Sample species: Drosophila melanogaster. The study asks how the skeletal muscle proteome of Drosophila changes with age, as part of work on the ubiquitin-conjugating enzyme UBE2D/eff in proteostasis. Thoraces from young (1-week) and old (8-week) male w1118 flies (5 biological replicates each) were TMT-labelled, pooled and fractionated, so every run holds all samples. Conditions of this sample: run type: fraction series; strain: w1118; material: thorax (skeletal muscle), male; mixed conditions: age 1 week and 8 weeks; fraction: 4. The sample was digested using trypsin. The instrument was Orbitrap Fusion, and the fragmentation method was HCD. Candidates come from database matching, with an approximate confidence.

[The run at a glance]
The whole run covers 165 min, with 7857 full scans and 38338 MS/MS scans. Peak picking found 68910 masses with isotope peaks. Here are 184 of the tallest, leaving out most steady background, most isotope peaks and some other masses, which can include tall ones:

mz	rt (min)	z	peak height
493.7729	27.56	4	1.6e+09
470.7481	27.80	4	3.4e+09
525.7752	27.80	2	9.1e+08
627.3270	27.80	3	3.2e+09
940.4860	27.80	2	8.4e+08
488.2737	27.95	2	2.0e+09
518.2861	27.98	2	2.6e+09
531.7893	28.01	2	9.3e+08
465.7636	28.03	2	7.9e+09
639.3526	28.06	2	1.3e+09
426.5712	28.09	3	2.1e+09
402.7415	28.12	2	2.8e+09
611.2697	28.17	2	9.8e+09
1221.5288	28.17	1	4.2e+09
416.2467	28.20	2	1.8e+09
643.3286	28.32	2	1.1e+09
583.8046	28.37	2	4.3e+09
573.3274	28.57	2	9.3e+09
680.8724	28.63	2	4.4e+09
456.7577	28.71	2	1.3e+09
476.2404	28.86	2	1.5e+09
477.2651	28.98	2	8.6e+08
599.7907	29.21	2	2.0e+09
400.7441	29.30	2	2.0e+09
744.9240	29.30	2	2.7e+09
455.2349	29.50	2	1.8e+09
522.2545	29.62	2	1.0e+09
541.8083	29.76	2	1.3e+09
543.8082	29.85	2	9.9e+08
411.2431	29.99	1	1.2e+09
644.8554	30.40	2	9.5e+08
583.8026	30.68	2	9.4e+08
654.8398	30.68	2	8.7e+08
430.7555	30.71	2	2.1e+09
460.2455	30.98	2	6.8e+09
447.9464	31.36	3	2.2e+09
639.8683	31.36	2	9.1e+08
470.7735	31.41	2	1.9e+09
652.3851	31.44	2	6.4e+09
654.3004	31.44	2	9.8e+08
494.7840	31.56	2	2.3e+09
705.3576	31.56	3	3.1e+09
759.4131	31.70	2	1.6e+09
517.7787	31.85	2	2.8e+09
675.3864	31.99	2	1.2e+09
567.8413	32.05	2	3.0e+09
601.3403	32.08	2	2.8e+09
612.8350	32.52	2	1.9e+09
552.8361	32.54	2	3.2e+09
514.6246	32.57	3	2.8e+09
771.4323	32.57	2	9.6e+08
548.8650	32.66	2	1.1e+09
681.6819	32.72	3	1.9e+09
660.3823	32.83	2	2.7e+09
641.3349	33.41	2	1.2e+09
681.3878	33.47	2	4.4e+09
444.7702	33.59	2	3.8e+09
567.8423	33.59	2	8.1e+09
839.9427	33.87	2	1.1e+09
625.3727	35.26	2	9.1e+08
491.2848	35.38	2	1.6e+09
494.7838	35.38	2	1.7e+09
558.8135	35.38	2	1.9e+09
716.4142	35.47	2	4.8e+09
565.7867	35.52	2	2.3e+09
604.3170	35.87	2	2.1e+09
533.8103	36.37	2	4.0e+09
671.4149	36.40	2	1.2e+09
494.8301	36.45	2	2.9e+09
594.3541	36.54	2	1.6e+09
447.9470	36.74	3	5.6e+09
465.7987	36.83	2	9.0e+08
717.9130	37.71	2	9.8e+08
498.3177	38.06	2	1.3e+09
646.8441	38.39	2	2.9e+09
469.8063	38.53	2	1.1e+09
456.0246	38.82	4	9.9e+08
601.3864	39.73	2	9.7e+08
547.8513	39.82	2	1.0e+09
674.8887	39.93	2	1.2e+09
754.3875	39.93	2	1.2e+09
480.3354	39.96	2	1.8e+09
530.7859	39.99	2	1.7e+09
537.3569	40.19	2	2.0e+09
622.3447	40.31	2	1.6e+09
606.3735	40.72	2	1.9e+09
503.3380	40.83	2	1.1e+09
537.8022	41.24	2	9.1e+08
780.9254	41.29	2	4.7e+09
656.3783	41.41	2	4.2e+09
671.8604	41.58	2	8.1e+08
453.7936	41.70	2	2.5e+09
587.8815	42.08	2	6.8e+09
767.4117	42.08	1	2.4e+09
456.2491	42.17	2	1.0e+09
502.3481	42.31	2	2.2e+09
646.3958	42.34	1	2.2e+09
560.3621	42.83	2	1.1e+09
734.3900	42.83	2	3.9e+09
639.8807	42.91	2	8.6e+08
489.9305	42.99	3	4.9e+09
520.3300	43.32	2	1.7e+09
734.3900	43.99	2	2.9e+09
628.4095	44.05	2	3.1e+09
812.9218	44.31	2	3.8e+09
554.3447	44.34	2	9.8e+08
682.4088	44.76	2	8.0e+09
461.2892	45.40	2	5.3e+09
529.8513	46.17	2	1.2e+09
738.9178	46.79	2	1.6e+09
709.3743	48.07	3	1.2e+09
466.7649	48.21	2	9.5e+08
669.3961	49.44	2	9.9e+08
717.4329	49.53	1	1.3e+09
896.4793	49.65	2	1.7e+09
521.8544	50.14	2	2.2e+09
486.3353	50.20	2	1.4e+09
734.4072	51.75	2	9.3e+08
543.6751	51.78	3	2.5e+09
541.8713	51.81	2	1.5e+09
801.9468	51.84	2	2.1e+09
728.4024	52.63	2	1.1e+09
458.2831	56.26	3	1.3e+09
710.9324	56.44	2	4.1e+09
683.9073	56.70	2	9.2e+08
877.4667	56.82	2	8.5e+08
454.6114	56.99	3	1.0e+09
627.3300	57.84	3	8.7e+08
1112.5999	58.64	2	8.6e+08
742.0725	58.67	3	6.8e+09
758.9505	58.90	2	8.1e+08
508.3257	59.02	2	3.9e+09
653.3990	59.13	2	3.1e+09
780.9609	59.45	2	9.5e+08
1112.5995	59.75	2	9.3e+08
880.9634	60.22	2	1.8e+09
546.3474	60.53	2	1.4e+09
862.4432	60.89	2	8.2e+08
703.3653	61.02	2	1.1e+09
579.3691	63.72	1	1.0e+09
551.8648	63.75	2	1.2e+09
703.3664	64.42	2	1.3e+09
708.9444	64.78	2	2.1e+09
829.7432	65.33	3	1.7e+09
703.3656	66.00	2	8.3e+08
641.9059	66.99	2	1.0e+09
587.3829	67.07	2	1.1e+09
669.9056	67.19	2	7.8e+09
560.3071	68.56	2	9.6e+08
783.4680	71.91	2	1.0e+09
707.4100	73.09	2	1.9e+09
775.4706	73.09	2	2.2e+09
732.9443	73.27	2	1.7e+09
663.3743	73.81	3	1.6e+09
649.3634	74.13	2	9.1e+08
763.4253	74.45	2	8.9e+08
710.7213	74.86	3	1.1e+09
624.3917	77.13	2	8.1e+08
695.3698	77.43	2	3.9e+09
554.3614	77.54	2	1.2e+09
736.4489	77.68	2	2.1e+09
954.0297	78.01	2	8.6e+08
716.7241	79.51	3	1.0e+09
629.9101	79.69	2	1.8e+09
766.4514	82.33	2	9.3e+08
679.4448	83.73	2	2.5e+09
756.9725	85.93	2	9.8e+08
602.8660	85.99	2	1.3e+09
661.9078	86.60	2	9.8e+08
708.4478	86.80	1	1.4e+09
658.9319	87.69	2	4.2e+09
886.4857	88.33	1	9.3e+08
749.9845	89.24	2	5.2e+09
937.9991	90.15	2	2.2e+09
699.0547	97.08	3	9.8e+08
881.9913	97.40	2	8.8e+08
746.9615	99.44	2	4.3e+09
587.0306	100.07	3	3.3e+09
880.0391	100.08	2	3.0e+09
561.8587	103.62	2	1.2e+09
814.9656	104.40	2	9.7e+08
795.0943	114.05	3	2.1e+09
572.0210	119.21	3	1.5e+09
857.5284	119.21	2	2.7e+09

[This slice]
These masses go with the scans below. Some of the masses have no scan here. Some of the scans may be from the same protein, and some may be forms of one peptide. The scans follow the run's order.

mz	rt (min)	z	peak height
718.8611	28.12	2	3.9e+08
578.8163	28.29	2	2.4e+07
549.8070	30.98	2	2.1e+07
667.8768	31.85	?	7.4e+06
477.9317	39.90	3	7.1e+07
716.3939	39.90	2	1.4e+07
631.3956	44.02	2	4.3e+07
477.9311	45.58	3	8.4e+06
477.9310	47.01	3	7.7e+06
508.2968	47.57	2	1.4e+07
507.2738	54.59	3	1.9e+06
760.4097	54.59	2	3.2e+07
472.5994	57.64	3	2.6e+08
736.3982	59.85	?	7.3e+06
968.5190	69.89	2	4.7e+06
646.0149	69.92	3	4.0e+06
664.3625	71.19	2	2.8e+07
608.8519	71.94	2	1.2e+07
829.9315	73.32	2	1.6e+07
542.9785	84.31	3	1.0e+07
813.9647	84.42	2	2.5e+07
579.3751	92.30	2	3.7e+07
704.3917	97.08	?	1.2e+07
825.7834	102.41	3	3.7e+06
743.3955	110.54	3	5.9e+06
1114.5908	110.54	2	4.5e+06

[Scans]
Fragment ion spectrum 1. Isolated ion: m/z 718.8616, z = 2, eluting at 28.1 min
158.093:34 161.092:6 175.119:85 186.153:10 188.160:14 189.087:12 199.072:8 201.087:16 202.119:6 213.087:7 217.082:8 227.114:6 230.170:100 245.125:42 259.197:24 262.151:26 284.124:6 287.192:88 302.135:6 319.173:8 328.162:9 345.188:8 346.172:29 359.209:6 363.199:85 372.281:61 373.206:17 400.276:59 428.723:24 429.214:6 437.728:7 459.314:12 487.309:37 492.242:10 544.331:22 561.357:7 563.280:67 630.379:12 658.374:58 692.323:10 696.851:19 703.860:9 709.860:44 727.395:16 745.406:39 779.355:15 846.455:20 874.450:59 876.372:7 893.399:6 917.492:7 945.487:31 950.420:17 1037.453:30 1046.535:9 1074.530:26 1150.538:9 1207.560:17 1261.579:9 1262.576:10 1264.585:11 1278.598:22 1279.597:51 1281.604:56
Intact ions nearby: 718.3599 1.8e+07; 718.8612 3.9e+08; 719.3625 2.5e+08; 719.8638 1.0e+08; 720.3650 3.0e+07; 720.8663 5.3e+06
Fragment ions: {"158.093": "y1-NH3+", "161.092": "internal-TS-CO", "175.119": "y1+", "189.087": "internal-TS", "199.072": "internal-SE-H2O", "201.087": "internal-EA", "217.082": "internal-SE", "230.170": "cleaved tag", "245.125": "y2-NH3+", "259.197": "a1+", "262.151": "y2+", "284.124": "internal-AET-H2O", "287.192": "b1+", "302.135": "internal-AET", "345.188": "y3-H2O+", "346.172": "y3-NH3+", "363.199": "y3+", "372.281": "a2+", "400.276": "b2+", "459.314": "a3+", "487.309": "b3+", "492.242": "y4+", "544.331": "b4+", "563.280": "y5+", "630.379": "a5+", "658.374": "b5+", "692.323": "y6+", "709.860": "prec-H2O++", "727.395": "b6-H2O+", "745.406": "b6+", "779.355": "y7+", "846.455": "a7+", "874.450": "b7+", "876.372": "y8-NH3+", "893.399": "y8+", "917.492": "a8+", "945.487": "b8+", "950.420": "y9+", "1037.453": "y10+", "1046.535": "a9+", "1074.530": "b9+", "1150.538": "y11+"}
Call: (tmt)-GLSGNSEAETSR
Confidence: 0.99
Lower-ranked matches: none

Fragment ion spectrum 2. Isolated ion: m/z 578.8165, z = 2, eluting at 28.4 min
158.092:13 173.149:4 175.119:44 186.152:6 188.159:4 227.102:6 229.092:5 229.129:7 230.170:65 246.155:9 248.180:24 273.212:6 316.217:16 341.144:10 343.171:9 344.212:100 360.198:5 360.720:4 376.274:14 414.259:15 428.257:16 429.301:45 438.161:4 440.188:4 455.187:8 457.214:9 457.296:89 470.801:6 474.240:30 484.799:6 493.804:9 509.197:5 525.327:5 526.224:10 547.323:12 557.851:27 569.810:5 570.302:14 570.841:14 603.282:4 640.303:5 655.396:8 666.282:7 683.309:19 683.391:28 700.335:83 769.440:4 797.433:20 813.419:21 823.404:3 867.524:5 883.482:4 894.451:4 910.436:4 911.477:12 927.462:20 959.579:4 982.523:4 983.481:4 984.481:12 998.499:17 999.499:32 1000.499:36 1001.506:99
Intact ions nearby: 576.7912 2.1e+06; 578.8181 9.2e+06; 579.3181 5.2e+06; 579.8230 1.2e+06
Fragment ions: {"158.092": "y1-NH3+", "175.119": "y1+", "227.102": "internal-PE", "229.092": "internal-NN", "229.129": "y2-NH3+", "230.170": "cleaved tag", "246.155": "y2+", "316.217": "a1+", "341.144": "internal-PEN", "343.171": "y3-NH3+", "344.212": "b1+", "360.198": "y3+", "429.301": "a2+", "455.187": "internal-PENN", "457.214": "y4-NH3+", "457.296": "b2+", "474.240": "y4+", "526.224": "internal-PENNA", "569.810": "prec-H2O++", "570.302": "prec-NH3++", "603.282": "y5+", "655.396": "a4+", "683.309": "y6-NH3+", "683.391": "b4+", "700.335": "y6+", "769.440": "a5+", "797.433": "b5+", "813.419": "y7+", "883.482": "a6+", "894.451": "b6-NH3+", "911.477": "b6+"}
Call: (tmt)-NIPENNAR
Confidence: 0.99
Lower-ranked matches: none

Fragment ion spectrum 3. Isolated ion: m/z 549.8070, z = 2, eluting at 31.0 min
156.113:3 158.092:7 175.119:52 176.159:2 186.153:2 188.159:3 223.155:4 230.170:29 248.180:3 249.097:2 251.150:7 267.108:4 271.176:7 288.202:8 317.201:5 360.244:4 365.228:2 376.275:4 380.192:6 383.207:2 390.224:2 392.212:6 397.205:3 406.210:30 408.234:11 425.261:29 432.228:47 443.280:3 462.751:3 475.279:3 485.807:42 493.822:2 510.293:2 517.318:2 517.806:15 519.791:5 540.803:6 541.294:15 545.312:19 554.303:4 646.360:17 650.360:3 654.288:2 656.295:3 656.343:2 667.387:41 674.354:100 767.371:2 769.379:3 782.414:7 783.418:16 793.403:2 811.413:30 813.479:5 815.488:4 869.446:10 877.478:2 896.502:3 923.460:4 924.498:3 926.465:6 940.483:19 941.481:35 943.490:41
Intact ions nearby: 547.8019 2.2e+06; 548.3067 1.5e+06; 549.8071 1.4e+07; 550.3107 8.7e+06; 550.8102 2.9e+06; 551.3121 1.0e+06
Fragment ions: {"158.092": "y1-NH3+", "175.119": "y1+", "223.155": "internal-HL-CO", "230.170": "cleaved tag", "249.097": "internal-EH-H2O", "251.150": "internal-HL", "267.108": "internal-EH", "271.176": "y2-NH3+", "288.202": "y2+", "317.201": "b1+", "380.192": "internal-LEH", "397.205": "b5-H2O++", "406.210": "b5++", "408.234": "y3-NH3+", "425.261": "y3+", "432.228": "b2+", "462.751": "b6++", "517.318": "a3+", "540.803": "prec-H2O++", "541.294": "prec-NH3++", "545.312": "b3+", "554.303": "y4+", "646.360": "a4+", "650.360": "y5-NH3+", "656.343": "b4-H2O+", "667.387": "y5+", "674.354": "b4+", "782.414": "y6+", "783.418": "a5+", "793.403": "b5-H2O+", "811.413": "b5+", "896.502": "a6+", "924.498": "b6+"}
Call: (tmt)-SDLEHLR
Confidence: 0.99
Lower-ranked matches: none

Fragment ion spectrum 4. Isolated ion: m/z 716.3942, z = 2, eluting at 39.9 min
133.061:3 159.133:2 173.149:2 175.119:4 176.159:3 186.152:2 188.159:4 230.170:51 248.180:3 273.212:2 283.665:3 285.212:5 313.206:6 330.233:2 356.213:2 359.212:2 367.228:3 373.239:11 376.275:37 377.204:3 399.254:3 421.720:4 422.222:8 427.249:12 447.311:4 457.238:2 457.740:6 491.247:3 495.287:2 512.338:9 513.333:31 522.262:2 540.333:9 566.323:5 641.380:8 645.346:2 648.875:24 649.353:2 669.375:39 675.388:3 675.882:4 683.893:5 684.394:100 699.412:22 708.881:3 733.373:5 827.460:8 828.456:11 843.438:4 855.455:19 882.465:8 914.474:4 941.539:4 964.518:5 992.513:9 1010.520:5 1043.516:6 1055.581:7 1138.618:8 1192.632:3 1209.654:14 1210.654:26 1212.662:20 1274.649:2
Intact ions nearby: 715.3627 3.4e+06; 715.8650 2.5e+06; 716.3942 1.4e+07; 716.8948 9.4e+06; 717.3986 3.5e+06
Fragment ions: {"230.170": "cleaved tag", "376.275": "y1+", "377.204": "b1+", "427.249": "b2-CH4SO+", "491.247": "b2+", "513.333": "y2+", "540.333": "b3-CH4SO+", "669.375": "b4-CH4SO+", "684.394": "prec-CH4SO++", "699.412": "y3+", "733.373": "b4+", "828.456": "y4+", "855.455": "b5-CH4SO+", "941.539": "y5+", "992.513": "b6-CH4SO+", "1055.581": "y6+"}
Call: (tmt)-M(ox)NLEWHK(tmt)
Confidence: 0.99
Lower-ranked matches: none

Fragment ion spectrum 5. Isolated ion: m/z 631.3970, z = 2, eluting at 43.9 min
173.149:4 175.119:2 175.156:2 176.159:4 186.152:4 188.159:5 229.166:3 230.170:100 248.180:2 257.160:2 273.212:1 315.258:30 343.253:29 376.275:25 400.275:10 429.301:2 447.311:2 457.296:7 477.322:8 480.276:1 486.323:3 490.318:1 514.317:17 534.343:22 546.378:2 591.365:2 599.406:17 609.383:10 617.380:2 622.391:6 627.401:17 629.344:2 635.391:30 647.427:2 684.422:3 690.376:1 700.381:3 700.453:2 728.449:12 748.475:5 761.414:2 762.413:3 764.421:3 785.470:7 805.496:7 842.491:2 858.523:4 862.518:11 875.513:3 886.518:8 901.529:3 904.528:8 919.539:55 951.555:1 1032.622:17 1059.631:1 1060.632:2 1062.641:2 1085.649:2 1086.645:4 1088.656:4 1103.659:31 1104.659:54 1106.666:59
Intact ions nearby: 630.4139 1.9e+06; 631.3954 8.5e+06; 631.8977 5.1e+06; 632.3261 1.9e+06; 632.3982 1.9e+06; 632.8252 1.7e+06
Fragment ions: {"230.170": "cleaved tag", "315.258": "a1+", "343.253": "b1+", "376.275": "y1+", "400.275": "b2+", "429.301": "a3+", "457.296": "b3+", "477.322": "y2+", "486.323": "a4+", "514.317": "b4+", "534.343": "y3+", "599.406": "a5+", "617.380": "y4-H2O+", "622.391": "prec-H2O++", "627.401": "b5+", "635.391": "y4+", "700.453": "a6+", "728.449": "b6+", "748.475": "y5+", "785.470": "b7+", "805.496": "y6+", "858.523": "a8+", "862.518": "y7+", "886.518": "b8+", "901.529": "y8-H2O+", "919.539": "y8+"}
Call: (tmt)-IGGGITGTK(tmt)
Confidence: 0.99
Lower-ranked matches: none

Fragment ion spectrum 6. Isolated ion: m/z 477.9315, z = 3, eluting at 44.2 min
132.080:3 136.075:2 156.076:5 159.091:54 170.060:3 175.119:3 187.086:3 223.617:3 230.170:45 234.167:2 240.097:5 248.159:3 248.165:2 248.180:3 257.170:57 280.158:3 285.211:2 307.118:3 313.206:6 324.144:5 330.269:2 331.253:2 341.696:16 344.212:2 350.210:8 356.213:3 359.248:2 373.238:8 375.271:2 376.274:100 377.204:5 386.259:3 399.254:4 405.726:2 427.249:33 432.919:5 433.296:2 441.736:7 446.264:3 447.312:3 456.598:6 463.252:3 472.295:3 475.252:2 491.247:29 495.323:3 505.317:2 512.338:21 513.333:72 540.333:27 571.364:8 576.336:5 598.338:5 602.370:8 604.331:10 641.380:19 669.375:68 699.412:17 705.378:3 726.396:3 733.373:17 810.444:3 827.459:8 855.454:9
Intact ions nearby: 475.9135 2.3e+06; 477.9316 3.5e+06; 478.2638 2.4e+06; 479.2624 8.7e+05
Same neutral mass as scan 4, in a different charge state, but 4 min later. Recurring here: scan 4's b1+, b2+, b4+, y1+, y2+ and y3+.
Fragment ions: {"159.091": "immonium W", "230.170": "cleaved tag", "257.170": "y2++", "324.144": "internal-WH", "341.696": "y3-NH3++", "350.210": "y3++", "359.248": "y1-NH3+", "376.274": "y1+", "377.204": "b1+", "405.726": "y4-H2O++", "427.249": "b2-CH4SO+", "456.598": "prec-CH4SO+++", "463.252": "a2+", "491.247": "b2+", "495.323": "y2-H2O+", "513.333": "y2+", "540.333": "b3-CH4SO+", "576.336": "a3+", "604.331": "b3+", "669.375": "b4-CH4SO+", "699.412": "y3+", "705.378": "a4+", "733.373": "b4+", "810.444": "y4-H2O+", "855.454": "b5-CH4SO+"}
Call: (tmt)-M(ox)NLEWHK(tmt)
Confidence: 0.99
Lower-ranked matches: none

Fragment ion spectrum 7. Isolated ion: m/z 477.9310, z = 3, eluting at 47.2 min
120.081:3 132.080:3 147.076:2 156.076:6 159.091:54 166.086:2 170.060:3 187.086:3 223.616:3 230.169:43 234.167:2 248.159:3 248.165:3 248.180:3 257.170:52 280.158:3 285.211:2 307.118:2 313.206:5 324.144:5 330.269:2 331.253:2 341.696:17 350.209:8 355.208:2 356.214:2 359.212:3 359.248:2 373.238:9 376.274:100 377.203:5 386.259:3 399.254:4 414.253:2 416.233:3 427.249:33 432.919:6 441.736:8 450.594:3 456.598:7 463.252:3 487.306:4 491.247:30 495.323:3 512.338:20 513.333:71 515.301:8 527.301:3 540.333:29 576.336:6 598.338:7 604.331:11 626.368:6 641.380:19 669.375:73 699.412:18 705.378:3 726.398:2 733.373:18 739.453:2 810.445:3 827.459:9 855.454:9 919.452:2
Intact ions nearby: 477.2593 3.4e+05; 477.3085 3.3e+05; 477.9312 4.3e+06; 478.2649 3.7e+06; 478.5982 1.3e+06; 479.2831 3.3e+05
Same precursor as scan 6, but 3 min later. Shared peaks include that scan's b2+, b3+, b4+, y1+, y2+, y2++, y3+ and y3++.
Fragment ions: {"159.091": "immonium W", "230.169": "cleaved tag", "257.170": "y2++", "324.144": "internal-WH", "341.696": "y3-NH3++", "350.209": "y3++", "359.248": "y1-NH3+", "376.274": "y1+", "377.203": "b1+", "427.249": "b2-CH4SO+", "456.598": "prec-CH4SO+++", "463.252": "a2+", "491.247": "b2+", "495.323": "y2-H2O+", "513.333": "y2+", "540.333": "b3-CH4SO+", "576.336": "a3+", "604.331": "b3+", "669.375": "b4-CH4SO+", "699.412": "y3+", "705.378": "a4+", "733.373": "b4+", "810.445": "y4-H2O+", "855.454": "b5-CH4SO+", "919.452": "b5+"}
Call: (tmt)-M(ox)NLEWHK(tmt)
Confidence: 0.99
Lower-ranked matches: none

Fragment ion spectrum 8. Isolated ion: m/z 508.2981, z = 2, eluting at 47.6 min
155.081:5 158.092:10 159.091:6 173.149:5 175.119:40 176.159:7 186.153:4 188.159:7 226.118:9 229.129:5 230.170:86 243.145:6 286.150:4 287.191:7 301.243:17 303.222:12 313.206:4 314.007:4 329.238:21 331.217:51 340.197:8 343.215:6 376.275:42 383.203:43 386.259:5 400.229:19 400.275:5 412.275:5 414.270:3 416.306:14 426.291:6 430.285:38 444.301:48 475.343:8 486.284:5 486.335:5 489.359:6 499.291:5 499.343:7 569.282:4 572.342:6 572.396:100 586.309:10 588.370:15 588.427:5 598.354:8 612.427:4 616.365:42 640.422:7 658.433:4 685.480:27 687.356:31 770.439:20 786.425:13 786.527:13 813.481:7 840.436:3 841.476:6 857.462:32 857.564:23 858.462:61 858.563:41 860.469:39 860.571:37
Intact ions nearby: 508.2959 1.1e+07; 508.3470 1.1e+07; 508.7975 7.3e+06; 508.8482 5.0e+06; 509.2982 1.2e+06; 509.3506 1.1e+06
Fragment ions: {"158.092": "y1-NH3+", "159.091": "immonium W", "175.119": "y1+", "226.118": "internal-PGA", "229.129": "y2-NH3+", "230.170": "cleaved tag", "286.150": "y3-NH3+", "301.243": "a1+", "329.238": "b1+", "383.203": "y4-NH3+", "400.229": "y4+", "412.275": "b2-H2O+", "430.285": "b2+", "499.291": "prec-H2O++", "569.282": "y5-NH3+", "586.309": "y5+", "588.370": "a3+", "598.354": "b3-H2O+", "616.365": "b3+", "687.356": "y6+", "770.439": "b5+", "813.481": "a6+", "841.476": "b6+"}
Call: (tmt)-VTWPGAR
Confidence: 0.99
Lower-ranked matches: none

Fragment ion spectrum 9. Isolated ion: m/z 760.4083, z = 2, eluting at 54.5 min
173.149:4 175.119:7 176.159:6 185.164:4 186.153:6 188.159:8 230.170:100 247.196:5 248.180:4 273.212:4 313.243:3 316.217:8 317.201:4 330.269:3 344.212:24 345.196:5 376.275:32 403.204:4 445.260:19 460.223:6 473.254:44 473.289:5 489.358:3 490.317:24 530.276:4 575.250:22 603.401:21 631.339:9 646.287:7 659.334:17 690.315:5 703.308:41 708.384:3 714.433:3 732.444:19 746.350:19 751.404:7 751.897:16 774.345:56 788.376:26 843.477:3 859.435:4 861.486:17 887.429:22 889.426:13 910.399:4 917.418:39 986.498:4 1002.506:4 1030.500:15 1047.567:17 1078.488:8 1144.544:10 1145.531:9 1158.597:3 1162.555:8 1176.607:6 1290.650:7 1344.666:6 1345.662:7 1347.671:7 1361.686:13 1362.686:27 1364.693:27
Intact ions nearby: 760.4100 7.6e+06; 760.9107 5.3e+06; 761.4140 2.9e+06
Fragment ions: {"230.170": "cleaved tag", "316.217": "a1+", "344.212": "b1+", "376.275": "y1+", "445.260": "a2+", "473.254": "b2+", "473.289": "y2-NH3+", "490.317": "y2+", "603.401": "y3+", "631.339": "a3+", "659.334": "b3+", "714.433": "y4-H2O+", "732.444": "y4+", "751.404": "prec-H2O++", "751.897": "prec-NH3++", "788.376": "b4+", "843.477": "y5-H2O+", "861.486": "y5+", "889.426": "a5+", "917.418": "b5+", "1002.506": "a6+", "1030.500": "b6+", "1047.567": "y6+", "1144.544": "b7+", "1158.597": "y7-H2O+", "1176.607": "y7+"}
Call: (tmt)-NEWEELNK(tmt)
Confidence: 0.99
Lower-ranked matches: none

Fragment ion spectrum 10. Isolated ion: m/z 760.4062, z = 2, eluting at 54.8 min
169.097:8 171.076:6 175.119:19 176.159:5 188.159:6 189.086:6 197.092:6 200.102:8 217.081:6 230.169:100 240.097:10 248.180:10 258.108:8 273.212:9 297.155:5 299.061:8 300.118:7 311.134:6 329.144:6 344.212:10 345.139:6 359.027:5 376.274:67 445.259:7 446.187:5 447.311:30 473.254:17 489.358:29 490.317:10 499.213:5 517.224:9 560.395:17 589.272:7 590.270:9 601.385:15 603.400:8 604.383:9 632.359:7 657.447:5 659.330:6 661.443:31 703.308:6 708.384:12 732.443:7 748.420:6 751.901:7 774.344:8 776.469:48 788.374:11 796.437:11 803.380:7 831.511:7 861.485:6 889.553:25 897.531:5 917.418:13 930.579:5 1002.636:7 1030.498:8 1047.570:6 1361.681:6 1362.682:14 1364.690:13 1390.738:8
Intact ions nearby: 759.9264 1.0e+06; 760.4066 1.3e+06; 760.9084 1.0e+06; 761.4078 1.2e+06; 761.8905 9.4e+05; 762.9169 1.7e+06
The same precursor as scan 9 and at about the same time. Shared peaks include that scan's b5+, b6+, y1+, y2+, y3+, y4+, y5+ and y6+.
Fragment ions: {"230.169": "cleaved tag", "344.212": "b1+", "376.274": "y1+", "445.259": "a2+", "473.254": "b2+", "490.317": "y2+", "603.400": "y3+", "659.330": "b3+", "732.443": "y4+", "751.901": "prec-NH3++", "788.374": "b4+", "861.485": "y5+", "917.418": "b5+", "1030.498": "b6+", "1047.570": "y6+"}
Call: (tmt)-NEWEELNK(tmt)
Confidence: 0.90
Lower-ranked matches: none

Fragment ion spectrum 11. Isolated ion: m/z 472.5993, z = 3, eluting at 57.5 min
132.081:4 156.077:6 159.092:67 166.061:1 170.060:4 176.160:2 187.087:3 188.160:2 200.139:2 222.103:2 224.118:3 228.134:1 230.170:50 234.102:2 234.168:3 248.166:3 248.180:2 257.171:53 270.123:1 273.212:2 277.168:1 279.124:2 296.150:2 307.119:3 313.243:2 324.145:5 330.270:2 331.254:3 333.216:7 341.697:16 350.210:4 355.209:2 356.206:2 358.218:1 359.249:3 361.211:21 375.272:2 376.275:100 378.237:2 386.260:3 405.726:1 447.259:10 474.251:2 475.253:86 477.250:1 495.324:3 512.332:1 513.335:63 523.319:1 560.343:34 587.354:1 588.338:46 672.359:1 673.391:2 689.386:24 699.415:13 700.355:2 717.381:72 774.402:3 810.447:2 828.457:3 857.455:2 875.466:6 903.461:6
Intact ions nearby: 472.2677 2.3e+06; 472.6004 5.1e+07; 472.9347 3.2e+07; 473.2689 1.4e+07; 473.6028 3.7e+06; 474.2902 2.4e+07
Compared with scan 7, this peptide measures about 16.00 Da lighter. Shared peaks include that scan's y1+, y2+, y2++, y3+ and y3++. Moved by the same mass: scan 7's b1+ to 361.211, b2+ to 475.253, b3+ to 588.338, b4+ to 717.381, b5+ to 903.461.
Fragment ions: {"159.092": "immonium W", "200.139": "internal-NL-CO", "228.134": "internal-NL", "230.170": "cleaved tag", "257.171": "y2++", "296.150": "internal-WH-CO", "324.145": "internal-WH", "333.216": "a1+", "341.697": "y3-NH3++", "350.210": "y3++", "359.249": "y1-NH3+", "361.211": "b1+", "376.275": "y1+", "405.726": "y4-H2O++", "447.259": "a2+", "475.253": "b2+", "495.324": "y2-H2O+", "513.335": "y2+", "560.343": "a3+", "588.338": "b3+", "689.386": "a4+", "699.415": "y3+", "700.355": "b4-NH3+", "717.381": "b4+", "810.447": "y4-H2O+", "828.457": "y4+", "875.466": "a5+", "903.461": "b5+"}
Call: (tmt)-MNLEWHK(tmt)
Confidence: 0.99
Lower-ranked matches: none

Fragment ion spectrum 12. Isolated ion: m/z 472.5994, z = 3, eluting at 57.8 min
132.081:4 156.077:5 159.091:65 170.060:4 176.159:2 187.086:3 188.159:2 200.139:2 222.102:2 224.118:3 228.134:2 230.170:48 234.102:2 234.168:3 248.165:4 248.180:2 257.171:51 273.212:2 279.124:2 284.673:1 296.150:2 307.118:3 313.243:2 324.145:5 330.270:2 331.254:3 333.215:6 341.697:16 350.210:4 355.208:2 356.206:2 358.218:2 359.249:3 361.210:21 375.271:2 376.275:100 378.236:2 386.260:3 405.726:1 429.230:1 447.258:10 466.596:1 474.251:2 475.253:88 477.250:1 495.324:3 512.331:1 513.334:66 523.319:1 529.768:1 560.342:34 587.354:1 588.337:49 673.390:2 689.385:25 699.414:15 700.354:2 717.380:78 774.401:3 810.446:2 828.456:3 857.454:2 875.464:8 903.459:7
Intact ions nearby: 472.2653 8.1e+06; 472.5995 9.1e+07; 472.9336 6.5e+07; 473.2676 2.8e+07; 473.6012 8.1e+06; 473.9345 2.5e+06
Same precursor as scan 11 and at about the same time. Recurring here: scan 11's b4+, b5+, y1+, y2+, y2++, y3+, y3++ and y4+.
Fragment ions: {"159.091": "immonium W", "200.139": "internal-NL-CO", "228.134": "internal-NL", "230.170": "cleaved tag", "257.171": "y2++", "296.150": "internal-WH-CO", "324.145": "internal-WH", "333.215": "a1+", "341.697": "y3-NH3++", "350.210": "y3++", "359.249": "y1-NH3+", "361.210": "b1+", "376.275": "y1+", "405.726": "y4-H2O++", "447.258": "a2+", "466.596": "prec-H2O+++", "475.253": "b2+", "495.324": "y2-H2O+", "513.334": "y2+", "560.342": "a3+", "588.337": "b3+", "689.385": "a4+", "699.414": "y3+", "700.354": "b4-NH3+", "717.380": "b4+", "810.446": "y4-H2O+", "828.456": "y4+", "875.464": "a5+", "903.459": "b5+"}
Call: (tmt)-MNLEWHK(tmt)
Confidence: 0.99
Lower-ranked matches: none

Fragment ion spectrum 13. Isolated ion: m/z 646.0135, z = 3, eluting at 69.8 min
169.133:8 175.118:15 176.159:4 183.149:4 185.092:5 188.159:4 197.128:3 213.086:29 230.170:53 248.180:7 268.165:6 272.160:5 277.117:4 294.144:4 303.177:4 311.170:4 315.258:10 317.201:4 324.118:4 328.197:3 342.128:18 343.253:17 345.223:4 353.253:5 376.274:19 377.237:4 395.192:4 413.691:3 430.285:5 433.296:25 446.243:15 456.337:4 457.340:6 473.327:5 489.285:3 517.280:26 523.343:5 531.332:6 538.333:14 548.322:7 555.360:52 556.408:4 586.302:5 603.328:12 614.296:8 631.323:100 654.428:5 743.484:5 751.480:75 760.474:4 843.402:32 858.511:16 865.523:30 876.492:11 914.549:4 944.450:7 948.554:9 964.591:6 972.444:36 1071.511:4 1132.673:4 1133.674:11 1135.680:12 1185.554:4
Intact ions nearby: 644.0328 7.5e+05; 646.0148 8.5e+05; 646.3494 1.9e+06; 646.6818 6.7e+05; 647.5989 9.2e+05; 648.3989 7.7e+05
Fragment ions: {"169.133": "internal-PV-CO", "175.118": "y1+", "185.092": "internal-PD-CO", "197.128": "internal-PV", "213.086": "internal-PD", "230.170": "cleaved tag", "268.165": "internal-PLG", "311.170": "internal-VNP", "317.201": "b1+", "324.118": "internal-PDE-H2O", "328.197": "y3-NH3+", "342.128": "internal-PDE", "345.223": "y3+", "446.243": "b2+", "489.285": "a3+", "517.280": "b3+", "538.333": "y5-NH3+", "555.360": "y5+", "603.328": "a4+", "614.296": "b4-NH3+", "631.323": "b4+", "654.428": "y6+", "751.480": "y7+", "843.402": "b6+", "865.523": "y8+", "944.450": "a7+", "964.591": "y9+", "972.444": "b7+", "1071.511": "b8+", "1185.554": "b9+"}
Call: (tmt)-SEANPDEVNPVPLGIR
Confidence: 0.99
Lower-ranked matches: none

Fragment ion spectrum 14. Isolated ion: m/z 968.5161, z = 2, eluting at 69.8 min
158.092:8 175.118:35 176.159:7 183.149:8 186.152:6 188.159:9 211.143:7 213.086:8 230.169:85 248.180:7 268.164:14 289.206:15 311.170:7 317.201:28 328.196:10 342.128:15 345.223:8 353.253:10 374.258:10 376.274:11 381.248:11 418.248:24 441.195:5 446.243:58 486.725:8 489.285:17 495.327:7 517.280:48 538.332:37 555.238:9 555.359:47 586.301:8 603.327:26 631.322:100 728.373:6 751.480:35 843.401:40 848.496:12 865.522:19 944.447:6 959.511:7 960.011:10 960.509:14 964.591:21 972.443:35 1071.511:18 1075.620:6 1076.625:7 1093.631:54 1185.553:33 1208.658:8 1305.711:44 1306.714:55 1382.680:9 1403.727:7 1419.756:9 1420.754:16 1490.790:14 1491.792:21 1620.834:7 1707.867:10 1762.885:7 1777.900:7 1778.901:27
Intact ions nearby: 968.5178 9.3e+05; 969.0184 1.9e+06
The same neutral mass as scan 13, at another charge and at about the same time. Shared peaks include scan 13's b8+, b9+, y1+, y3+, y5+, y7+, y8+ and y9+.
Fragment ions: {"158.092": "y1-NH3+", "175.118": "y1+", "183.149": "internal-PL-CO", "211.143": "internal-PL", "213.086": "internal-PD", "230.169": "cleaved tag", "268.164": "internal-PLG", "289.206": "a1+", "311.170": "internal-VNP", "317.201": "b1+", "328.196": "y3-NH3+", "342.128": "internal-PDE", "345.223": "y3+", "381.248": "internal-PLGI", "418.248": "a2+", "441.195": "internal-PDEV", "446.243": "b2+", "489.285": "a3+", "517.280": "b3+", "538.332": "y5-NH3+", "555.238": "internal-PDEVN", "555.359": "y5+", "603.327": "a4+", "631.322": "b4+", "728.373": "b5+", "751.480": "y7+", "843.401": "b6+", "848.496": "y8-NH3+", "865.522": "y8+", "944.447": "a7+", "959.511": "prec-H2O++", "960.011": "prec-NH3++", "960.509": "prec-NH3++ M+1", "964.591": "y9+", "972.443": "b7+", "1071.511": "b8+", "1075.620": "y10-H2O+", "1076.625": "y10-H2O+ M+1", "1093.631": "y10+", "1185.553": "b9+", "1208.658": "y11+", "1305.711": "y12+", "1306.714": "y12+ M+1", "1419.756": "y13+", "1490.790": "y14+", "1491.792": "y14+ M+1"}
Call: (tmt)-SEANPDEVNPVPLGIR
Confidence: 0.99
Lower-ranked matches: none

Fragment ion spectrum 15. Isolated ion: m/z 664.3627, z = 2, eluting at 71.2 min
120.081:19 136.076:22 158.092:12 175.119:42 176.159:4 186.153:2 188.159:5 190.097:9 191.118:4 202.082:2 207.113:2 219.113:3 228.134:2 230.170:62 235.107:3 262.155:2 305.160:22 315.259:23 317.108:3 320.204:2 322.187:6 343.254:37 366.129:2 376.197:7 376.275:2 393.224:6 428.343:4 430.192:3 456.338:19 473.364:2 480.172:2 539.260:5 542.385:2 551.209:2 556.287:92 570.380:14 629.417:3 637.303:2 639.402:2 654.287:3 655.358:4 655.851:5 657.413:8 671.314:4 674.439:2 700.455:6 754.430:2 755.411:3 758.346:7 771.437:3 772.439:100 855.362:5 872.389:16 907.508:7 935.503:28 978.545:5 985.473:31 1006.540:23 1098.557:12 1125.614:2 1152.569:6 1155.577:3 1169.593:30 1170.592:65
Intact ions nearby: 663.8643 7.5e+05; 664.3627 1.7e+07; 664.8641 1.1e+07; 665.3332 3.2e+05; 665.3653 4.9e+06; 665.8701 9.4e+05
Fragment ions: {"120.081": "immonium F", "136.076": "immonium Y", "158.092": "y1-NH3+", "175.119": "y1+", "191.118": "internal-AF-CO", "202.082": "internal-NS", "207.113": "internal-YA-CO", "219.113": "internal-AF", "228.134": "internal-LN", "230.170": "cleaved tag", "235.107": "internal-YA", "305.160": "y2-NH3+", "315.259": "a1+", "317.108": "internal-NSD", "322.187": "y2+", "343.254": "b1+", "366.129": "internal-SDY", "376.197": "y3-NH3+", "393.224": "y3+", "428.343": "a2+", "430.192": "internal-LNSD", "456.338": "b2+", "480.172": "internal-NSDY", "539.260": "y4-NH3+", "542.385": "a3+", "556.287": "y4+", "570.380": "b3+", "629.417": "a4+", "639.402": "b4-H2O+", "654.287": "y5-NH3+", "655.358": "prec-H2O++", "655.851": "prec-NH3++", "657.413": "b4+", "671.314": "y5+", "754.430": "b5-H2O+", "755.411": "b5-NH3+", "758.346": "y6+", "772.439": "b5+", "855.362": "y7-NH3+", "872.389": "y7+", "907.508": "a6+", "935.503": "b6+", "978.545": "a7+", "985.473": "y8+", "1006.540": "b7+"}
Call: (tmt)-LLNSDYAFR
Confidence: 0.99
Lower-ranked matches: none

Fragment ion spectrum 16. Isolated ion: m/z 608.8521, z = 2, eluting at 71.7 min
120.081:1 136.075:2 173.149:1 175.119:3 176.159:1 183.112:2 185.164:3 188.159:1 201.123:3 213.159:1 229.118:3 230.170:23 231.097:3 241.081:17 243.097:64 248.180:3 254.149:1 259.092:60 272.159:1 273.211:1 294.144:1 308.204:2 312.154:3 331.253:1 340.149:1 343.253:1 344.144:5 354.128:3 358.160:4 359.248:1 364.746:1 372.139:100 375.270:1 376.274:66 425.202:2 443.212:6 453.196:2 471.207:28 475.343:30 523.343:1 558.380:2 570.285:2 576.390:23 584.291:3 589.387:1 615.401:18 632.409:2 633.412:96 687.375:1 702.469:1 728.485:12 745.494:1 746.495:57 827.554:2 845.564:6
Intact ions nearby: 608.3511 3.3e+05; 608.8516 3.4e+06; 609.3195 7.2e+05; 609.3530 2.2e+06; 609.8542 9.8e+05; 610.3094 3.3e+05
Fragment ions: {"183.112": "internal-TV-H2O", "185.164": "internal-VI-CO", "201.123": "internal-TV", "213.159": "internal-VI", "229.118": "internal-EV", "230.170": "cleaved tag", "231.097": "internal-EE-CO", "241.081": "internal-EE-H2O", "243.097": "b2+", "254.149": "internal-IGT-H2O", "259.092": "internal-EE", "272.159": "internal-IGT", "308.204": "y4-H2O++", "340.149": "internal-EEV-H2O", "344.144": "a3+", "354.128": "b3-H2O+", "358.160": "internal-EEV", "359.248": "y1-NH3+", "364.746": "y5-H2O++", "372.139": "b3+", "376.274": "y1+", "443.212": "a4+", "453.196": "b4-H2O+", "471.207": "b4+", "475.343": "y2+", "558.380": "y3-H2O+", "576.390": "y3+", "584.291": "b5+", "615.401": "y4-H2O+", "633.412": "y4+", "728.485": "y5-H2O+", "746.495": "y5+", "827.554": "y6-H2O+", "845.564": "y6+"}
Call: (ac)-AEEVIGTVK(tmt)
Confidence: 0.99
Lower-ranked matches: none

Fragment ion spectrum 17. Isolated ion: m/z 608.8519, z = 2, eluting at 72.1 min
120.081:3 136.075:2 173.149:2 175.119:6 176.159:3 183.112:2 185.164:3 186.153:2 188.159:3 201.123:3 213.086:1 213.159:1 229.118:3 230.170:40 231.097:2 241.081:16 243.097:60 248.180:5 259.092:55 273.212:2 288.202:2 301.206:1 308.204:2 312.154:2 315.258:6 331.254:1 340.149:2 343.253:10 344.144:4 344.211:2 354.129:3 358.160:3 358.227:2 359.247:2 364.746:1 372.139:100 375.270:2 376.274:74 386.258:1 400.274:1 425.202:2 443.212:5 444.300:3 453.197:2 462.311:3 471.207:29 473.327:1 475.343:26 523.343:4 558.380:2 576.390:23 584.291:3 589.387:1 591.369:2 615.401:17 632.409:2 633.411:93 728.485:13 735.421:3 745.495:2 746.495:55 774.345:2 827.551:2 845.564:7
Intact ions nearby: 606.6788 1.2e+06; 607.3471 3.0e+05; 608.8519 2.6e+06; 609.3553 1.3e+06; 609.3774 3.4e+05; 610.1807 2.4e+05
Same precursor as scan 16 and at about the same time. Shared peaks include that scan's b4+, b5+, y1+, y2+, y3+, y4+, y5+ and y6+.
Fragment ions: {"183.112": "internal-TV-H2O", "185.164": "internal-VI-CO", "201.123": "internal-TV", "213.159": "internal-VI", "229.118": "internal-EV", "230.170": "cleaved tag", "231.097": "internal-EE-CO", "241.081": "internal-EE-H2O", "243.097": "b2+", "259.092": "internal-EE", "308.204": "y4-H2O++", "340.149": "internal-EEV-H2O", "344.144": "a3+", "354.129": "b3-H2O+", "358.160": "internal-EEV", "359.247": "y1-NH3+", "364.746": "y5-H2O++", "372.139": "b3+", "376.274": "y1+", "443.212": "a4+", "453.197": "b4-H2O+", "471.207": "b4+", "475.343": "y2+", "558.380": "y3-H2O+", "576.390": "y3+", "584.291": "b5+", "615.401": "y4-H2O+", "633.411": "y4+", "728.485": "y5-H2O+", "746.495": "y5+", "827.551": "y6-H2O+", "845.564": "y6+"}
Call: (ac)-AEEVIGTVK(tmt)
Confidence: 0.99
Lower-ranked matches: none

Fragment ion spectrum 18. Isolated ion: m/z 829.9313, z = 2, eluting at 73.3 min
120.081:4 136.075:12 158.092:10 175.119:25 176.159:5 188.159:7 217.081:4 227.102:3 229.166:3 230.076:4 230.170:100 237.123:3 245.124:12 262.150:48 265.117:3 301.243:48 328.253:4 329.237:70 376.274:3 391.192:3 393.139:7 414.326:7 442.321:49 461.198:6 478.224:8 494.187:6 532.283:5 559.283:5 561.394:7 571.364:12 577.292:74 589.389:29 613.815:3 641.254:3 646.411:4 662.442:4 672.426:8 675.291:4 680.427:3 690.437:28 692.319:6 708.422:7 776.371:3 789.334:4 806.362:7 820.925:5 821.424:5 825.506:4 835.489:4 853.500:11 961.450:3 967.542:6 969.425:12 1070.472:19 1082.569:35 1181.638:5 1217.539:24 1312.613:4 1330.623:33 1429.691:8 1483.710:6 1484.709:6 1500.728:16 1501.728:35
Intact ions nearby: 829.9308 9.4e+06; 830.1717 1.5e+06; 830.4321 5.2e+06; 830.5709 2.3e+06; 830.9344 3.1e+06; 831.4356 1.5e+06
Fragment ions: {"120.081": "immonium F", "136.075": "immonium Y", "158.092": "y1-NH3+", "175.119": "y1+", "217.081": "internal-SE", "230.076": "internal-ND", "230.170": "cleaved tag", "237.123": "internal-TY-CO", "245.124": "y2-NH3+", "262.150": "y2+", "265.117": "internal-TY", "301.243": "a1+", "329.237": "b1+", "391.192": "y3+", "393.139": "internal-YND", "414.326": "a2+", "442.321": "b2+", "461.198": "y4-NH3+", "478.224": "y4+", "494.187": "internal-TYND", "559.283": "y5-H2O+", "561.394": "a3+", "577.292": "y5+", "589.389": "b3+", "662.442": "a4+", "672.426": "b4-H2O+", "675.291": "y6-NH3+", "690.437": "b4+", "692.319": "y6+", "789.334": "y7-NH3+", "806.362": "y7+", "820.925": "prec-H2O++", "821.424": "prec-NH3++", "825.506": "a5+", "835.489": "b5-H2O+", "853.500": "b5+", "967.542": "b6+", "969.425": "y8+", "1070.472": "y9+", "1082.569": "b7+", "1181.638": "b8+", "1217.539": "y10+", "1312.613": "y11-H2O+", "1330.623": "y11+"}
Call: (tmt)-VLFTYNDVSESR
Confidence: 0.99
Lower-ranked matches: none

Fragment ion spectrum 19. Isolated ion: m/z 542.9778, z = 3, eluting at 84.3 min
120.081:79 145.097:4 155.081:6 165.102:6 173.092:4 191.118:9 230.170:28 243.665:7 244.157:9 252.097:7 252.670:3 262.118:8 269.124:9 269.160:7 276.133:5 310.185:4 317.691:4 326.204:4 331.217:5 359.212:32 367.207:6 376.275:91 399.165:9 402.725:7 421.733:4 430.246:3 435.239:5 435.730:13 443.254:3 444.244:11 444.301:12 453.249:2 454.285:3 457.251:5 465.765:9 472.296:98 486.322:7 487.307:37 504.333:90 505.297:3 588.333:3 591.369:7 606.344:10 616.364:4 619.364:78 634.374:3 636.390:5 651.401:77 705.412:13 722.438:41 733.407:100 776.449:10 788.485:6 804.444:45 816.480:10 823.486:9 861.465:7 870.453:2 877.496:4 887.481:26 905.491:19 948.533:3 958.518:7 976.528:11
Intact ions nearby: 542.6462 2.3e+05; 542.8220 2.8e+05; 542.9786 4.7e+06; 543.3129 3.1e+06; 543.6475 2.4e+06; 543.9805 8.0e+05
Fragment ions: {"120.081": "immonium F", "145.097": "internal-AT-CO", "155.081": "internal-AT-H2O", "173.092": "internal-AT", "230.170": "cleaved tag", "244.157": "y2-NH3++", "252.670": "y2++", "262.118": "internal-FN", "276.133": "internal-FQ", "317.691": "y3-NH3++", "326.204": "y3++", "331.217": "a1+", "359.212": "b1+", "376.275": "y1+", "444.301": "a2+", "454.285": "b2-H2O+", "472.296": "b2+", "486.322": "y2-H2O+", "487.307": "y2-NH3+", "504.333": "y2+", "591.369": "a3+", "619.364": "b3+", "634.374": "y3-NH3+", "651.401": "y3+", "705.412": "y4-NH3+", "722.438": "y4+", "733.407": "b4+", "776.449": "a5+", "804.444": "b5+", "823.486": "y5+", "877.496": "y6-NH3+", "887.481": "b6-H2O+", "905.491": "b6+", "948.533": "a7+", "958.518": "b7-H2O+", "976.528": "b7+"}
Call: (tmt)-EIFNATAFQK(tmt)
Confidence: 0.99
Lower-ranked matches: none

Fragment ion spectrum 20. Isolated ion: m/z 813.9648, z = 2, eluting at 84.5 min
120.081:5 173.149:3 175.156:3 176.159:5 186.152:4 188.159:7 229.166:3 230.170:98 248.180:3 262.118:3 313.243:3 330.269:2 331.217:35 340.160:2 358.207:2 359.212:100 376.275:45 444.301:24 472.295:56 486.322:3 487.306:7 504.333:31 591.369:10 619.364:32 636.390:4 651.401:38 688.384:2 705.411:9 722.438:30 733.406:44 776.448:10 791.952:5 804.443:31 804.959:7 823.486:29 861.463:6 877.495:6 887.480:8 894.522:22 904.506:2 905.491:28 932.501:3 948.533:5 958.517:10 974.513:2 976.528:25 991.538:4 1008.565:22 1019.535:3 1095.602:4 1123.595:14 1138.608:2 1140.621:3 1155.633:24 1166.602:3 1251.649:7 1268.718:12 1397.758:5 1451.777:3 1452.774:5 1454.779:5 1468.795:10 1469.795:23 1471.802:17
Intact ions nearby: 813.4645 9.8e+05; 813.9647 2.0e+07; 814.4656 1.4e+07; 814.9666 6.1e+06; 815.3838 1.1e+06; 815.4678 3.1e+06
Same neutral mass as scan 19, in a different charge state and at about the same time. Shared peaks include scan 19's b5+, b6+, b7+, y1+, y2+, y3+, y4+ and y5+.
Fragment ions: {"120.081": "immonium F", "230.170": "cleaved tag", "262.118": "internal-FN", "331.217": "a1+", "359.212": "b1+", "376.275": "y1+", "444.301": "a2+", "472.295": "b2+", "486.322": "y2-H2O+", "487.306": "y2-NH3+", "504.333": "y2+", "591.369": "a3+", "619.364": "b3+", "651.401": "y3+", "705.411": "y4-NH3+", "722.438": "y4+", "733.406": "b4+", "776.448": "a5+", "804.443": "b5+", "804.959": "prec-H2O++", "823.486": "y5+", "877.495": "y6-NH3+", "887.480": "b6-H2O+", "894.522": "y6+", "905.491": "b6+", "948.533": "a7+", "958.517": "b7-H2O+", "976.528": "b7+", "991.538": "y7-NH3+", "1008.565": "y7+", "1095.602": "a8+", "1123.595": "b8+", "1138.608": "y8-NH3+", "1155.633": "y8+", "1251.649": "b9+", "1268.718": "y9+"}
Call: (tmt)-EIFNATAFQK(tmt)
Confidence: 0.99
Lower-ranked matches: none

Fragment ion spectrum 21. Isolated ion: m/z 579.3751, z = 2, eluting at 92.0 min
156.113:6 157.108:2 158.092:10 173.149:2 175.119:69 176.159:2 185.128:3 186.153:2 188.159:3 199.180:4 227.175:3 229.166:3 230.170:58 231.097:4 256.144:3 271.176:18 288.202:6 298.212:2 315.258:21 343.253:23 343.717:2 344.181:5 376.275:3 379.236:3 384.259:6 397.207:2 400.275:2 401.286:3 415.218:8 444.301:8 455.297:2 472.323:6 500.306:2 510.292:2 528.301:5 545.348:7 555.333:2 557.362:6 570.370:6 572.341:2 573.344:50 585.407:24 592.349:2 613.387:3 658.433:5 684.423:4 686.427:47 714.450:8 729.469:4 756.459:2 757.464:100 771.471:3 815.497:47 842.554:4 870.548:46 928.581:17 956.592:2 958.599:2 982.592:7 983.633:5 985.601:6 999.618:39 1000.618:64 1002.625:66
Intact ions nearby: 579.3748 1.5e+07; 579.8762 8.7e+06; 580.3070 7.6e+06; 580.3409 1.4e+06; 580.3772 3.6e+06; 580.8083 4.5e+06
Fragment ions: {"157.108": "y1-H2O+", "158.092": "y1-NH3+", "175.119": "y1+", "185.128": "internal-IA", "199.180": "internal-LL-CO", "227.175": "internal-LL", "230.170": "cleaved tag", "231.097": "internal-TE", "271.176": "y2-NH3+", "288.202": "y2+", "298.212": "internal-IAL", "315.258": "a1+", "343.253": "b1+", "344.181": "internal-TEI", "384.259": "y3-NH3+", "401.286": "y3+", "415.218": "internal-TEIA", "444.301": "b2+", "455.297": "y4-NH3+", "472.323": "y4+", "545.348": "a3+", "555.333": "b3-H2O+", "570.370": "prec-H2O++", "573.344": "b3+", "585.407": "y5+", "658.433": "a4+", "686.427": "b4+", "714.450": "y6+", "729.469": "a5+", "757.464": "b5+", "815.497": "y7+", "842.554": "a6+", "870.548": "b6+", "983.633": "b7+"}
Call: (tmt)-ITEIALLR
Confidence: 0.99
Lower-ranked matches: none

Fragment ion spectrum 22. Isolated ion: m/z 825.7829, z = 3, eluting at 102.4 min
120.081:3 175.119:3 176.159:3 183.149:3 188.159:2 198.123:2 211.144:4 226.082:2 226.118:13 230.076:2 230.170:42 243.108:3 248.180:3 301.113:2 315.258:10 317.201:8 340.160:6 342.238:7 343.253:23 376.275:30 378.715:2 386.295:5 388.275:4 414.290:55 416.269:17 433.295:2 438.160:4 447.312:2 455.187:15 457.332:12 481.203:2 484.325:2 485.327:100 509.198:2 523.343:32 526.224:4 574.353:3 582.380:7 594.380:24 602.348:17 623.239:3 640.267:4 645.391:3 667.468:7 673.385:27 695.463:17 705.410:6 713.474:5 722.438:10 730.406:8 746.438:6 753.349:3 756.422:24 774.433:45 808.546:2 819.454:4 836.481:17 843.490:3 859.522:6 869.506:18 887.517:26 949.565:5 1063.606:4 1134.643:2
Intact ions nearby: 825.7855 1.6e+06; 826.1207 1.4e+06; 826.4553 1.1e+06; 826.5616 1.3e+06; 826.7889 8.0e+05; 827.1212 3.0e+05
Fragment ions: {"120.081": "immonium F", "183.149": "internal-LP-CO", "198.123": "internal-PQ-CO", "211.144": "internal-LP", "226.118": "internal-PQ", "230.076": "internal-ND", "230.170": "cleaved tag", "243.108": "internal-QN", "301.113": "internal-NDA", "317.201": "b1+", "340.160": "internal-PQN", "376.275": "y1+", "388.275": "a2+", "416.269": "b2+", "455.187": "internal-PQND", "523.343": "y2+", "526.224": "internal-PQNDA", "574.353": "a3+", "594.380": "y3+", "602.348": "b3+", "640.267": "internal-PQNDAN", "645.391": "a4+", "673.385": "b4+", "705.410": "y4-NH3+", "722.438": "y4+", "746.438": "a5+", "756.422": "b5-H2O+", "774.433": "b5+", "819.454": "y5-NH3+", "836.481": "y5+", "859.522": "a6+", "869.506": "b6-H2O+", "887.517": "b6+", "949.565": "y6+", "1063.606": "y7+", "1134.643": "y8+"}
Call: (tmt)-SVWATLPQNDANLNQAFK(tmt)
Confidence: 0.99
Lower-ranked matches: none

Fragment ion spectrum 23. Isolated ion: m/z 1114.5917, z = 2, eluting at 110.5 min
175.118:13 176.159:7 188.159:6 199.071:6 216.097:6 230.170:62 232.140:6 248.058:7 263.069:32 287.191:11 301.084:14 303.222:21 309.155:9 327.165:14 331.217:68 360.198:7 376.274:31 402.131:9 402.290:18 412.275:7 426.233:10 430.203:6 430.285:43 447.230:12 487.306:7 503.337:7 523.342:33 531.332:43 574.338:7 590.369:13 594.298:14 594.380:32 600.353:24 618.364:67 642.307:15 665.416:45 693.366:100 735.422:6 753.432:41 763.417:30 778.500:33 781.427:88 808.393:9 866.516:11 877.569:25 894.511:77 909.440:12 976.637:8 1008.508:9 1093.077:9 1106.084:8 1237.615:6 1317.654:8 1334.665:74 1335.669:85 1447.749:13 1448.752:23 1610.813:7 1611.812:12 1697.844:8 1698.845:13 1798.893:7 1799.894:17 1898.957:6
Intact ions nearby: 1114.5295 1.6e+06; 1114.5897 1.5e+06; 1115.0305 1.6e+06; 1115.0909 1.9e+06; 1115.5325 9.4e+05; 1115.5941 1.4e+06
Fragment ions: {"175.118": "y1+", "216.097": "internal-SQ", "230.170": "cleaved tag", "232.140": "y2+", "303.222": "a1+", "309.155": "internal-PTQ-H2O", "327.165": "internal-PTQ", "331.217": "b1+", "360.198": "y3+", "402.290": "a2+", "412.275": "b2-H2O+", "426.233": "internal-PTQV", "430.203": "y4-NH3+", "430.285": "b2+", "447.230": "y4+", "503.337": "a3+", "531.332": "b3+", "590.369": "a4+", "594.298": "y5+", "600.353": "b4-H2O+", "618.364": "b4+", "642.307": "internal-PTQVTD", "693.366": "y6+", "753.432": "a5+", "763.417": "b5-H2O+", "781.427": "b5+", "808.393": "y7+", "866.516": "a6+", "894.511": "b6+", "909.440": "y8+", "1008.508": "y9+", "1106.084": "prec-NH3++", "1237.615": "y11+", "1334.665": "y12+", "1335.669": "y12+ M+1", "1447.749": "y13+", "1448.752": "y13+ M+1", "1610.813": "y14+", "1611.812": "y14+ M+1", "1697.844": "y15+", "1698.845": "y15+ M+1", "1798.893": "y16+"}
Call: (tmt)-TVTSYLPTQVTDVFSQGR
Confidence: 0.99
Lower-ranked matches: none

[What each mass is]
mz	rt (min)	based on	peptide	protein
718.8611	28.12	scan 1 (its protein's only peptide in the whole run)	(tmt)-GLSGNSEAETSR	AP-2mu (rests on one peptide)
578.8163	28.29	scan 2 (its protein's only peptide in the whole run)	(tmt)-NIPENNAR	mRpL30 (rests on one peptide)
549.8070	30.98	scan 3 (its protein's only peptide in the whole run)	(tmt)-SDLEHLR	Uncharacterized protein, isoform C (A0A0B4KGY8) (rests on one peptide)
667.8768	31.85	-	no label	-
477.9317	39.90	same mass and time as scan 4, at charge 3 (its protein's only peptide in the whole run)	(tmt)-M(ox)NLEWHK(tmt)	CG9231 (rests on one peptide)
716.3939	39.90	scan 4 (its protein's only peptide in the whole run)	(tmt)-M(ox)NLEWHK(tmt)	CG9231 (rests on one peptide)
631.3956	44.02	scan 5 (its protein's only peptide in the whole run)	(tmt)-IGGGITGTK(tmt)	l(3)mbn (rests on one peptide)
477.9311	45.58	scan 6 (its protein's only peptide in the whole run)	(tmt)-M(ox)NLEWHK(tmt)	CG9231 (rests on one peptide)
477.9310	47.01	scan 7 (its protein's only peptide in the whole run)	(tmt)-M(ox)NLEWHK(tmt)	CG9231 (rests on one peptide)
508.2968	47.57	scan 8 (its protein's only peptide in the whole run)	(tmt)-VTWPGAR	shv (rests on one peptide)
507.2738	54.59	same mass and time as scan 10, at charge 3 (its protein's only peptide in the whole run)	(tmt)-NEWEELNK(tmt)	CG32795 (rests on one peptide)
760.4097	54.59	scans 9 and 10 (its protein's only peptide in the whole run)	(tmt)-NEWEELNK(tmt)	CG32795 (rests on one peptide)
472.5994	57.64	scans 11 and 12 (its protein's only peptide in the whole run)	(tmt)-MNLEWHK(tmt)	CG9231 (rests on one peptide)
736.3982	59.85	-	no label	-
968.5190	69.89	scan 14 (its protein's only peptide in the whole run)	(tmt)-SEANPDEVNPVPLGIR	Aminopeptidase (Q9VAM2) (rests on one peptide)
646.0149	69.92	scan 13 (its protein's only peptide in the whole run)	(tmt)-SEANPDEVNPVPLGIR	Aminopeptidase (Q9VAM2) (rests on one peptide)
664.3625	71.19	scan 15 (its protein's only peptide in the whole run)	(tmt)-LLNSDYAFR	GH21273p (Q9VNA3) (rests on one peptide)
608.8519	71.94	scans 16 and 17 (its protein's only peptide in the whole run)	(ac)-AEEVIGTVK(tmt)	spp (rests on one peptide)
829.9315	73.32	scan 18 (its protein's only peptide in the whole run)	(tmt)-VLFTYNDVSESR	MIP04546p (C6SUV9) (rests on one peptide)
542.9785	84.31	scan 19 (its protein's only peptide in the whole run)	(tmt)-EIFNATAFQK(tmt)	Glyoxylate reductase/hydroxypyruvate reductase (Q8MR05) (rests on one peptide)
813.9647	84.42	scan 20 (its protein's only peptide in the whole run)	(tmt)-EIFNATAFQK(tmt)	Glyoxylate reductase/hydroxypyruvate reductase (Q8MR05) (rests on one peptide)
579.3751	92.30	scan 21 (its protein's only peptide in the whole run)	(tmt)-ITEIALLR	PhKgamma (rests on one peptide)
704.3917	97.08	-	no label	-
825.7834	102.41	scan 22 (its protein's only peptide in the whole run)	(tmt)-SVWATLPQNDANLNQAFK(tmt)	Ythdc1 (rests on one peptide)
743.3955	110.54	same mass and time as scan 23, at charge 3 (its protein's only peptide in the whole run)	(tmt)-TVTSYLPTQVTDVFSQGR	Atg18a (rests on one peptide)
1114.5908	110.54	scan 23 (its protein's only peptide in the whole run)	(tmt)-TVTSYLPTQVTDVFSQGR	Atg18a (rests on one peptide)